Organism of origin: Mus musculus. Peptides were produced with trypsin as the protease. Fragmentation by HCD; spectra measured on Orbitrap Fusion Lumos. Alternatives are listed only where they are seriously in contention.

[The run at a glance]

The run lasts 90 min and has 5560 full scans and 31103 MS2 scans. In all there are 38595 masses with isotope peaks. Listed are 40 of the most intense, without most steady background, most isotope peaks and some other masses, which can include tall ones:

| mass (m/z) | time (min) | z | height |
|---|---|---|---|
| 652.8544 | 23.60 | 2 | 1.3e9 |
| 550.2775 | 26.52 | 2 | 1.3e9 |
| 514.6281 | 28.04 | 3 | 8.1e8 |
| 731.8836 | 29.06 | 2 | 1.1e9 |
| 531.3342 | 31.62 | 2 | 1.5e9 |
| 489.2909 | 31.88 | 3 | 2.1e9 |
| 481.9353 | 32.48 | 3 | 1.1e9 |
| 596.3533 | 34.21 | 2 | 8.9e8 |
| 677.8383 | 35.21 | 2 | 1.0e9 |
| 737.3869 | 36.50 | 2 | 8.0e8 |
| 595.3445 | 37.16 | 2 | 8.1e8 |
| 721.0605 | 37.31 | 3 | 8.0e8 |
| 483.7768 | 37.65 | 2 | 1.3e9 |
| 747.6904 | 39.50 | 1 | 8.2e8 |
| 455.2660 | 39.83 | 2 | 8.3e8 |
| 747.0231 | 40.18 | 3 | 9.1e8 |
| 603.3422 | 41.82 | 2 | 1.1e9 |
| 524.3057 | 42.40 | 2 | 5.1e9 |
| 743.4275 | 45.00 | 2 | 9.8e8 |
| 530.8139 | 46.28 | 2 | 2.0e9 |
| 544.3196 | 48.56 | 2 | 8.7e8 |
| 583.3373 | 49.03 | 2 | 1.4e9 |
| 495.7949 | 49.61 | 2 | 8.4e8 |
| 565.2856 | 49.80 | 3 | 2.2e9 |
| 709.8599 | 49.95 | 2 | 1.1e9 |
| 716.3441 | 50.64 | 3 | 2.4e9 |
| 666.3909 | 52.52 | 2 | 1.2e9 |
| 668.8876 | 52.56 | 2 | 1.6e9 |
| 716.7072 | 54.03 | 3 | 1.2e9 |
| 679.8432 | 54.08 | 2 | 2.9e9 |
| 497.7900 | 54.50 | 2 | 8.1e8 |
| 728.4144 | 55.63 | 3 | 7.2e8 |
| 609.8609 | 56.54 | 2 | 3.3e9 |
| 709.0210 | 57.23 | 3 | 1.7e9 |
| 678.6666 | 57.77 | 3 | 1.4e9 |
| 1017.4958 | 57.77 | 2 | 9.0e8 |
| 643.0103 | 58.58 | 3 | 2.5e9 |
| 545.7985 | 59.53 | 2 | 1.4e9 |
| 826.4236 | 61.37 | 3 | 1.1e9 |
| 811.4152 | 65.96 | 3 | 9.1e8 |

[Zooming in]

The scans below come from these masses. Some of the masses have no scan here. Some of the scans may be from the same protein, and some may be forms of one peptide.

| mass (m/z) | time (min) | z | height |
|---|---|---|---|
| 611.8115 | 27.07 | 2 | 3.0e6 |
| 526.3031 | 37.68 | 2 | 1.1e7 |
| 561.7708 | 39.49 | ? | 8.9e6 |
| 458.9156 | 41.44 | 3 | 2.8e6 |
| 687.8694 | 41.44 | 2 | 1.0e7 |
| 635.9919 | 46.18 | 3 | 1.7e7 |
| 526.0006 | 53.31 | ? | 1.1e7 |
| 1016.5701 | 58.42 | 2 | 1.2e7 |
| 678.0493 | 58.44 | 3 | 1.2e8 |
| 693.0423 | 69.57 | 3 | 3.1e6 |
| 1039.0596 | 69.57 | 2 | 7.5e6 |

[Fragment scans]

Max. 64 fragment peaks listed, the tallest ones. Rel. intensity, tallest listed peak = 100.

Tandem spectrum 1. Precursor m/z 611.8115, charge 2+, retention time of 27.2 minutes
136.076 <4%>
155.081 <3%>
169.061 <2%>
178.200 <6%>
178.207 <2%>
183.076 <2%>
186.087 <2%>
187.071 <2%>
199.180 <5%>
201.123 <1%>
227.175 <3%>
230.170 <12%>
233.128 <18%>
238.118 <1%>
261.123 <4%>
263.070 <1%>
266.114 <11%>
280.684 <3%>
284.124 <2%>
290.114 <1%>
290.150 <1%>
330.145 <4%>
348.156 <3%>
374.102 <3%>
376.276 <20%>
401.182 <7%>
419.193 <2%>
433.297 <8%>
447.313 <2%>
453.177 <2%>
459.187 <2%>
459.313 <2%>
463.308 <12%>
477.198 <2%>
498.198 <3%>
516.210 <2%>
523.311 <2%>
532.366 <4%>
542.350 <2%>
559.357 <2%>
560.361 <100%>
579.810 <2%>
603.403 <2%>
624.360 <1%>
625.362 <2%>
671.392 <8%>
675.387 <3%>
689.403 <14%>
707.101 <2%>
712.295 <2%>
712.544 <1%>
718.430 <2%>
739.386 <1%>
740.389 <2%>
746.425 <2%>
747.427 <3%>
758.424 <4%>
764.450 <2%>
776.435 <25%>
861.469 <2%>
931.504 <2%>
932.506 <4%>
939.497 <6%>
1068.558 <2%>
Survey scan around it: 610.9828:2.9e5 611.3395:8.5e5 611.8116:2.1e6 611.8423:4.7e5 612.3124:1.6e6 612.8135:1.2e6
Matched peaks:
m/z 136.08: immonium Y
m/z 155.08: internal GP
m/z 169.06: b(2)-H2O
m/z 187.07: b(2)
m/z 230.17: intact tag
m/z 233.13: internal PY-CO
m/z 261.12: internal PY
m/z 266.11: b(3)-H2O
m/z 284.12: b(3)
m/z 330.15: internal PYS-H2O
m/z 348.16: internal PYS
m/z 376.28: y(1)
m/z 463.31: y(2)
m/z 477.20: internal PYSE
m/z 516.21: b(5)-H2O
m/z 542.35: y(3)-H2O
m/z 560.36: y(3)
m/z 671.39: y(4)-H2O
m/z 689.40: y(4)
m/z 758.42: y(5)-H2O
m/z 776.44: y(5)
m/z 939.50: y(6)
Sequence: EGPYSEPSK(+229.16)
Reliability: 99%
From: PALM2-AKAP2 fusion protein (Pakap, O54931)

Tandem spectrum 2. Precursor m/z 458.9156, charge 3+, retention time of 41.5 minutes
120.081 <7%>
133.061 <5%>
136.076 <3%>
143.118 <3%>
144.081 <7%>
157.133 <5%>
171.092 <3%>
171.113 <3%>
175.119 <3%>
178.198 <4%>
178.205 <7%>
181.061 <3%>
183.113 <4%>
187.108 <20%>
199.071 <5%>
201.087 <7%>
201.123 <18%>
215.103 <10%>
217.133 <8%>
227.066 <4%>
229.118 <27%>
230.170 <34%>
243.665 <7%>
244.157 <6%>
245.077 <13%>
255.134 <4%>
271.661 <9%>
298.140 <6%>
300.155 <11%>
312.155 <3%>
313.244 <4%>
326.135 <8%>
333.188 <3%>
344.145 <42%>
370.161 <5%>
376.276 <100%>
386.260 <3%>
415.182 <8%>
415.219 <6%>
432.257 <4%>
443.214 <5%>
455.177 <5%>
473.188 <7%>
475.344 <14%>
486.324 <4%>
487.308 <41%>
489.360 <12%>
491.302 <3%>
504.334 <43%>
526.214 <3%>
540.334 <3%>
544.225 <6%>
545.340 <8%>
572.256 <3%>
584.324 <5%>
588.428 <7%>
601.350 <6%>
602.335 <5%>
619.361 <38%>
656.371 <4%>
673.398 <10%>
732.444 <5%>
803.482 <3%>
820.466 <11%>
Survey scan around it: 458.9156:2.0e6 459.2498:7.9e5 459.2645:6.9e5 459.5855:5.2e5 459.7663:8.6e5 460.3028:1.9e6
Matched peaks:
m/z 187.11: internal DV-CO
m/z 201.09: internal EA
m/z 201.12: a(2)
m/z 215.10: internal DV
m/z 227.07: internal ED-H2O
m/z 229.12: b(2)
m/z 230.17: intact tag
m/z 244.16: y(2)-NH3^2
m/z 245.08: internal ED
m/z 300.16: internal VEA
m/z 326.14: b(3)-H2O
m/z 344.15: b(3)
m/z 376.28: y(1)
m/z 415.18: internal DVEA
m/z 415.22: a(4)
m/z 443.21: b(4)
m/z 473.19: internal EDVE
m/z 486.32: y(2)-H2O
m/z 487.31: y(2)-NH3
m/z 504.33: y(2)
m/z 572.26: b(5)
m/z 601.35: y(3)-H2O
m/z 602.34: y(3)-NH3
m/z 619.36: y(3)
m/z 732.44: y(4)
m/z 803.48: y(5)
Sequence: VEDVEALDQK(+229.16)
Reliability: 99%
From: Glycogen phosphorylase, brain form (Pygb, Q8CI94)

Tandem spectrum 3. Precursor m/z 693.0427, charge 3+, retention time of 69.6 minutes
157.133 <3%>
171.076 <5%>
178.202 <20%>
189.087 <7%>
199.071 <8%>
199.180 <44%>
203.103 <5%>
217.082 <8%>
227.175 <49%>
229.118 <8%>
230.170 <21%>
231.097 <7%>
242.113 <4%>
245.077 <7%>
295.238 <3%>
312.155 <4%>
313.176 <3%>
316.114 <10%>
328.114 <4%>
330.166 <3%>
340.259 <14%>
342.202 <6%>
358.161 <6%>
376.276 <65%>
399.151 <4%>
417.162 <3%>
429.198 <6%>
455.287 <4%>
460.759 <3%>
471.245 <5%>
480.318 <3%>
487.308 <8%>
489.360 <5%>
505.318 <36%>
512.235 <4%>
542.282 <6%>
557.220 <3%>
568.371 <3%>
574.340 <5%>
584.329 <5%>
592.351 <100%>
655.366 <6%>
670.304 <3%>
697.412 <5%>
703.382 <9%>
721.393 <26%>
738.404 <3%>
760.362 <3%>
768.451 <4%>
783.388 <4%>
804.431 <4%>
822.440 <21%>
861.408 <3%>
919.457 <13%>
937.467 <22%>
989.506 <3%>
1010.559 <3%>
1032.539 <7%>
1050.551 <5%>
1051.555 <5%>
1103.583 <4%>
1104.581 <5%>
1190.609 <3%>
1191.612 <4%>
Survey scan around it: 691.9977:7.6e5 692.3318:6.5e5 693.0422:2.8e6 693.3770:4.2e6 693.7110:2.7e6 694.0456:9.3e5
Matched peaks:
m/z 171.08: internal TS-H2O
m/z 189.09: internal TS
m/z 199.07: internal DT-H2O
m/z 199.18: a(2)
m/z 203.10: internal TE-CO
m/z 217.08: internal DT
m/z 227.18: b(2)
m/z 229.12: internal LD
m/z 230.17: intact tag
m/z 231.10: internal TE
m/z 245.08: internal DE
m/z 312.16: internal LDT-H2O
m/z 316.11: internal DEA
m/z 330.17: internal LDT
m/z 340.26: b(3)
m/z 342.20: internal LLD
m/z 358.16: internal LDE
m/z 376.28: y(1)
m/z 417.16: internal DEAT
m/z 429.20: internal LDEA
m/z 455.29: internal LLLD
m/z 471.25: internal LLDE
m/z 487.31: y(2)-H2O
m/z 505.32: y(2)
m/z 568.37: b(5)
m/z 574.34: y(3)-H2O
m/z 592.35: y(3)
m/z 697.41: b(6)
m/z 703.38: y(4)-H2O
m/z 721.39: y(4)
m/z 768.45: b(7)
m/z 804.43: y(5)-H2O
m/z 822.44: y(5)
m/z 919.46: y(6)-H2O
m/z 937.47: y(6)
m/z 1032.54: y(7)-H2O
m/z 1050.55: y(7)
m/z 1051.56: y(7) M+1
m/z 1103.58: y(8)-H2O
m/z 1104.58: y(8)-H2O M+1
m/z 1190.61: y(9)-H2O
m/z 1191.61: y(9)-H2O M+1
Sequence: ILLLDEATSALDTESEK(+229.16)
Reliability: 99%
From: Bile salt export pump (Abcb11, Q9QY30) (or a close relative)

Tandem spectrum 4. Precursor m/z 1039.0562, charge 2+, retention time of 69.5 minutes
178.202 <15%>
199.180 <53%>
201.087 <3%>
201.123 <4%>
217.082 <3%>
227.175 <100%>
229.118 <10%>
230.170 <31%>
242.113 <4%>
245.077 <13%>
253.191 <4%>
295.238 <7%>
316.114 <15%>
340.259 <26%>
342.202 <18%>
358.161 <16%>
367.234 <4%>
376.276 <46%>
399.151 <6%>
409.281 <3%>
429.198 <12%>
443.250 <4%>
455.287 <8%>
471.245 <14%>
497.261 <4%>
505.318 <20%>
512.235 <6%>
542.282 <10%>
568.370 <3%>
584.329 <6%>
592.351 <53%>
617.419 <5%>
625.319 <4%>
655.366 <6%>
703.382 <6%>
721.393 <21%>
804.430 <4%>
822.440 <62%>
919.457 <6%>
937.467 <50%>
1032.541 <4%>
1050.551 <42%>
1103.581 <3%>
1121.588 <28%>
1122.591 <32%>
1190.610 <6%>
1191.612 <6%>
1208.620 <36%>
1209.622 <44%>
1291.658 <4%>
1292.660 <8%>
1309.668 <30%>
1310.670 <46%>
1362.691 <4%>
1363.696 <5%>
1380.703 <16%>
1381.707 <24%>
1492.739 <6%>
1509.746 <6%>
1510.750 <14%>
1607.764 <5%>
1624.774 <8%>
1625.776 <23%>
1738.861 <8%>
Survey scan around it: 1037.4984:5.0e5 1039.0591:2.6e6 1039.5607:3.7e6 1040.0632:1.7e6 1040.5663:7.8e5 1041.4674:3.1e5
The same neutral mass as scan 3, at another charge and at about the same time. The peaks in common include scan 3's b(5), y(1), y(2), y(3), y(4), y(5), y(6) and y(7).
Matched peaks:
m/z 199.18: a(2)
m/z 201.09: internal EA
m/z 201.12: internal LD-CO
m/z 217.08: internal DT
m/z 227.18: b(2)
m/z 229.12: internal LD
m/z 230.17: intact tag
m/z 245.08: internal DE
m/z 316.11: internal DEA
m/z 340.26: b(3)
m/z 342.20: internal LLD
m/z 358.16: internal LDE
m/z 376.28: y(1)
m/z 429.20: internal LDEA
m/z 455.29: internal LLLD
m/z 471.25: internal LLDE
m/z 505.32: y(2)
m/z 568.37: b(5)
m/z 592.35: y(3)
m/z 703.38: y(4)-H2O
m/z 721.39: y(4)
m/z 804.43: y(5)-H2O
m/z 822.44: y(5)
m/z 919.46: y(6)-H2O
m/z 937.47: y(6)
m/z 1032.54: y(7)-H2O
m/z 1050.55: y(7)
m/z 1103.58: y(8)-H2O
m/z 1121.59: y(8)
m/z 1122.59: y(8) M+1
m/z 1190.61: y(9)-H2O
m/z 1191.61: y(9)-H2O M+1
m/z 1208.62: y(9)
m/z 1209.62: y(9) M+1
m/z 1291.66: y(10)-H2O
m/z 1309.67: y(10)
m/z 1310.67: y(10) M+1
m/z 1362.69: y(11)-H2O
m/z 1363.70: y(11)-H2O M+1
m/z 1380.70: y(11)
m/z 1381.71: y(11) M+1
m/z 1509.75: y(12)
m/z 1624.77: y(13)
Sequence: ILLLDEATSALDTESEK(+229.16)
Reliability: 99%
From: Bile salt export pump (Abcb11, Q9QY30) (or a close relative)

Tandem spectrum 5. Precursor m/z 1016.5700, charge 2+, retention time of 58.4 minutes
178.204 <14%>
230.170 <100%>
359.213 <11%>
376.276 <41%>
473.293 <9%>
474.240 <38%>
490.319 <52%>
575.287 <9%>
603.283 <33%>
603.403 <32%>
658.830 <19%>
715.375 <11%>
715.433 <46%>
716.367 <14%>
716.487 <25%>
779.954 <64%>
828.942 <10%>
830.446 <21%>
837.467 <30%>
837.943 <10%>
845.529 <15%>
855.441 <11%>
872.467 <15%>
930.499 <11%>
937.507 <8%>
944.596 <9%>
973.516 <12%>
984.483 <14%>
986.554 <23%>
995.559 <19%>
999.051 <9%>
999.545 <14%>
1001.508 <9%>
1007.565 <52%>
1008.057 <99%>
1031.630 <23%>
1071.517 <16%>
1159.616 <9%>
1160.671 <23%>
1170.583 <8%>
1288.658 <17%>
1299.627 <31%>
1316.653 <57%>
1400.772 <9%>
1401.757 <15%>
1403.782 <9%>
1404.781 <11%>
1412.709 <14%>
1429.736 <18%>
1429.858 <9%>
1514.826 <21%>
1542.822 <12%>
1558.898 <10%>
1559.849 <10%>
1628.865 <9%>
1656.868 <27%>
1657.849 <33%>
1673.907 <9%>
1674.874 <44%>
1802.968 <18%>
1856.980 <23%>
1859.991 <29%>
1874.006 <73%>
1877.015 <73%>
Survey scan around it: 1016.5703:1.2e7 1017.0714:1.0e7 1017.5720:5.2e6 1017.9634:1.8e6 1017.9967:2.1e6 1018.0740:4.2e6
Matched peaks:
m/z 230.17: intact tag
m/z 359.21: b(1)
m/z 376.28: y(1)
m/z 473.29: y(2)-NH3
m/z 474.24: b(2)
m/z 490.32: y(2)
m/z 575.29: a(3)
m/z 603.28: b(3)
m/z 603.40: y(3)
m/z 658.83: b(9)^2
m/z 715.38: b(10)^2
m/z 715.43: y(10)^2
m/z 716.37: b(4)
m/z 716.49: y(4)
m/z 779.95: y(11)^2
m/z 828.94: b(12)^2
m/z 837.47: y(12)^2
m/z 845.53: y(5)
m/z 855.44: b(5)-NH3
m/z 872.47: b(5)
m/z 944.60: y(6)
m/z 973.52: a(6)
m/z 984.48: b(6)-NH3
m/z 1001.51: b(6)
m/z 1007.57: precursor-H2O^2
m/z 1008.06: precursor-NH3^2
m/z 1031.63: y(7)
m/z 1071.52: b(7)-NH3
m/z 1160.67: y(8)
m/z 1170.58: b(8)-NH3
m/z 1288.66: a(9)
m/z 1299.63: b(9)-NH3
m/z 1316.65: b(9)
m/z 1412.71: b(10)-NH3
m/z 1429.74: b(10)
m/z 1429.86: y(10)
m/z 1514.83: a(11)
m/z 1542.82: b(11)
m/z 1558.90: y(11)
m/z 1628.87: a(12)
m/z 1656.87: b(12)
Sequence: (+229.16)-EDEIRESVEIINK(+229.16)
Reliability: 99%
From: Ornithine aminotransferase, mitochondrial (Oat, P29758)

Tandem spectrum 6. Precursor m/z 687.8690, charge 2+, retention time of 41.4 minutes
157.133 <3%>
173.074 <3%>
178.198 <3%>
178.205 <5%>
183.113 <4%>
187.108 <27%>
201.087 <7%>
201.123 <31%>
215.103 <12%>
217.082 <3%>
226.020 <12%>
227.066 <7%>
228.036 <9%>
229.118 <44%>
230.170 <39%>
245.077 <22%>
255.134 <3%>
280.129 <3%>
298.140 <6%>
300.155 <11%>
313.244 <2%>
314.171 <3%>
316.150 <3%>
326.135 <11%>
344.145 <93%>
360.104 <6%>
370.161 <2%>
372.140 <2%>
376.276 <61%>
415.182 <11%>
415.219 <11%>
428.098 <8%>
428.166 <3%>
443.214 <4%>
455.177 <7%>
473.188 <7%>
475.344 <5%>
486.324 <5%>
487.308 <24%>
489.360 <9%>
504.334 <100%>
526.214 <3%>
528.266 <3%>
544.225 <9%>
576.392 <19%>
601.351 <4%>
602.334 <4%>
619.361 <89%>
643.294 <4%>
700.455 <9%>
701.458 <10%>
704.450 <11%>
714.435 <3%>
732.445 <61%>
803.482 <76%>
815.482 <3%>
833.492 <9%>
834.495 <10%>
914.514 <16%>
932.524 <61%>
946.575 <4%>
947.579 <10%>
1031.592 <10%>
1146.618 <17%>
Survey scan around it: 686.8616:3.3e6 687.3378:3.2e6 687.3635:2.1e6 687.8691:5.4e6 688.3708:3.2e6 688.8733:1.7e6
The same neutral mass as scan 2, at another charge and at about the same time. The peaks in common include scan 2's b(2), b(3), b(4), y(1), y(2), y(3), y(4) and y(5).
Matched peaks:
m/z 187.11: internal DV-CO
m/z 201.09: internal EA
m/z 201.12: a(2)
m/z 215.10: internal DV
m/z 217.08: internal ED-CO
m/z 227.07: internal ED-H2O
m/z 229.12: b(2)
m/z 230.17: intact tag
m/z 245.08: internal ED
m/z 300.16: internal VEA
m/z 314.17: internal EAL
m/z 316.15: a(3)
m/z 326.14: b(3)-H2O
m/z 344.15: b(3)
m/z 376.28: y(1)
m/z 415.18: internal DVEA
m/z 415.22: a(4)
m/z 443.21: b(4)
m/z 473.19: internal EDVE
m/z 486.32: y(2)-H2O
m/z 487.31: y(2)-NH3
m/z 504.33: y(2)
m/z 601.35: y(3)-H2O
m/z 602.33: y(3)-NH3
m/z 619.36: y(3)
m/z 643.29: b(6)
m/z 714.44: y(4)-H2O
m/z 732.45: y(4)
m/z 803.48: y(5)
m/z 914.51: y(6)-H2O
m/z 932.52: y(6)
m/z 1031.59: y(7)
m/z 1146.62: y(8)
Sequence: VEDVEALDQK(+229.16)
Reliability: 99%
From: Glycogen phosphorylase, brain form (Pygb, Q8CI94)

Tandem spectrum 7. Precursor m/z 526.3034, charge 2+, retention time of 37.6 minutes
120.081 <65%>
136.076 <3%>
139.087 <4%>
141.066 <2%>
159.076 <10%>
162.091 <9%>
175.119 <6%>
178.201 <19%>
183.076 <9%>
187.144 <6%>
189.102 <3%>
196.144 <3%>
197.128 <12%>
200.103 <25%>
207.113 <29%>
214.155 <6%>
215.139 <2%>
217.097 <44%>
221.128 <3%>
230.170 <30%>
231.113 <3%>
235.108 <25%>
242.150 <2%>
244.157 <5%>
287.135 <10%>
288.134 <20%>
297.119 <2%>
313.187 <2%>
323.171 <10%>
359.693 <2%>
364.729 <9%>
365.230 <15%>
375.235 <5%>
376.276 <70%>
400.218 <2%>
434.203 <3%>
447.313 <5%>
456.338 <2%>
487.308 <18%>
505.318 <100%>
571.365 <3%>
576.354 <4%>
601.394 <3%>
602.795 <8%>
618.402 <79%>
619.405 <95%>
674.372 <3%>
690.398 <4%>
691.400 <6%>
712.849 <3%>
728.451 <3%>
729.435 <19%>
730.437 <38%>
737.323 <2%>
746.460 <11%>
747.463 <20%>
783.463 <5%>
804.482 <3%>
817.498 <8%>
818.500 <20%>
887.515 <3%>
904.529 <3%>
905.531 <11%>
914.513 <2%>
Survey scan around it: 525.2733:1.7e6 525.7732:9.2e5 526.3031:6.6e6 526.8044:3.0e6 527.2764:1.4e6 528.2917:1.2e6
Matched peaks:
m/z 120.08: immonium F
m/z 141.07: internal SA-H2O
m/z 159.08: internal SA
m/z 200.10: internal AQ
m/z 207.11: a(2)
m/z 214.16: internal QL-CO
m/z 217.10: b(2)-H2O
m/z 230.17: intact tag
m/z 235.11: b(2)
m/z 242.15: internal QL
m/z 287.14: internal SAQ
m/z 288.13: b(3)-H2O
m/z 313.19: internal AQL
m/z 364.73: y(4)-H2O^2
m/z 376.28: y(1)
m/z 400.22: internal SAQL
m/z 434.20: b(4)
m/z 487.31: y(2)-H2O
m/z 505.32: y(2)
m/z 618.40: y(3)
m/z 728.45: y(4)-H2O
m/z 729.44: y(4)-NH3
m/z 746.46: y(4)
m/z 817.50: y(5)
m/z 904.53: y(6)
Sequence: FSAQLEK(+229.16)
Reliability: 99%
From: Glycogen phosphorylase, brain form (Pygb, Q8CI94)

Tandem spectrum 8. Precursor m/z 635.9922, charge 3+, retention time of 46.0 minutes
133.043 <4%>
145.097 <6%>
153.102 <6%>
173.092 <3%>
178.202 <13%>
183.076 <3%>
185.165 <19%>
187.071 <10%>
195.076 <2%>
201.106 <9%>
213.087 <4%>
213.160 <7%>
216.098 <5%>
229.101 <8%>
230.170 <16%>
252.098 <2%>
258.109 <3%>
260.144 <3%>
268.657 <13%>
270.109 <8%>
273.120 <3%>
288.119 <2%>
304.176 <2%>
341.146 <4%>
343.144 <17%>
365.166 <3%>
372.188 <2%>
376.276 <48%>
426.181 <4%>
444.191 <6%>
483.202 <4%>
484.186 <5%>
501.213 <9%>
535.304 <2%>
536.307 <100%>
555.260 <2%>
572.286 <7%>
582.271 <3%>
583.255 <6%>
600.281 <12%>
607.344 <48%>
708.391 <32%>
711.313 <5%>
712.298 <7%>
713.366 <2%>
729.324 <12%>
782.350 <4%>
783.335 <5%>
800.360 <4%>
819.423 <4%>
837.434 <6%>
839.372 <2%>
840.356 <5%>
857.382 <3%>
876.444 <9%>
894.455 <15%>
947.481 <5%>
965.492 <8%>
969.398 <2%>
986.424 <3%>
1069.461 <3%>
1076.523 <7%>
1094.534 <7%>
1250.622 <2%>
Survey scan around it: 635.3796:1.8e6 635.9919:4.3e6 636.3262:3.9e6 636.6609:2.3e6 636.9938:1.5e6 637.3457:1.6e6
Matched peaks:
m/z 133.04: immonium C(cam)
m/z 145.10: internal TA-CO
m/z 173.09: internal TA
m/z 185.17: a(2)
m/z 187.07: internal GE
m/z 201.11: internal PM-CO
m/z 213.16: b(2)
m/z 216.10: internal NT
m/z 229.10: internal PM
m/z 230.17: intact tag
m/z 258.11: internal EAG
m/z 260.14: y(2)-NH3^2
m/z 268.66: y(2)^2
m/z 270.11: internal GET-H2O
m/z 273.12: internal NTG
m/z 288.12: internal GET
m/z 304.18: y(3)^2
m/z 343.14: internal PMN
m/z 372.19: internal NTGV
m/z 376.28: y(1)
m/z 444.19: internal PMNT
m/z 501.21: internal PMNTG
m/z 536.31: y(2)
m/z 600.28: internal PMNTGV
m/z 607.34: y(3)
m/z 708.39: y(4)
m/z 713.37: b(7)
m/z 819.42: y(5)-H2O
m/z 837.43: y(5)
m/z 876.44: y(6)-H2O
m/z 894.46: y(6)
m/z 947.48: y(7)-H2O
m/z 965.49: y(7)
m/z 1076.52: y(8)-H2O
m/z 1094.53: y(8)
m/z 1250.62: y(10)
Sequence: VLPMNTGVEAGETAC(+57.02)K(+229.16)
Reliability: 99%
From: Ornithine aminotransferase, mitochondrial (Oat, P29758)

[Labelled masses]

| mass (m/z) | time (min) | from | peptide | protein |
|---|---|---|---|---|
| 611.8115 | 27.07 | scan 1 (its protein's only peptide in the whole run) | EGPYSEPSK(+229.16) | Pakap (rests on one peptide) |
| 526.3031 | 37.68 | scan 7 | FSAQLEK(+229.16) | Pygb |
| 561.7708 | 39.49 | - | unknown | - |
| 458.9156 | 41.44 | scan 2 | VEDVEALDQK(+229.16) | Pygb |
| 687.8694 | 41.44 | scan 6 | VEDVEALDQK(+229.16) | Pygb |
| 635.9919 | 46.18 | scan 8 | VLPMNTGVEAGETAC(+57.02)K(+229.16) | Oat |
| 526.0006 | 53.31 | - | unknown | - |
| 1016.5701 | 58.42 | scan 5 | (+229.16)-EDEIRESVEIINK(+229.16) | Oat |
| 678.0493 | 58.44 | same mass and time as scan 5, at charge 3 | (+229.16)-EDEIRESVEIINK(+229.16) | Oat |
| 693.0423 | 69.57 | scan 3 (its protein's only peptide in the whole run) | ILLLDEATSALDTESEK(+229.16) | Abcb11 (or a close relative) (rests on one peptide) |
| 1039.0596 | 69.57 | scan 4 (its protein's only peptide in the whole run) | ILLLDEATSALDTESEK(+229.16) | Abcb11 (or a close relative) (rests on one peptide) |

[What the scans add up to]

- Scans 2, 6 and 7: 2 peptides of Glycogen phosphorylase, brain form (Pygb, Q8CI94). These scans cover residues 546-552 and 716-725 of its 843 residues.
- Scans 5 and 8: 2 peptides of Ornithine aminotransferase, mitochondrial (Oat, P29758). These scans cover residues 136-151 and 422-434 of its 439 residues.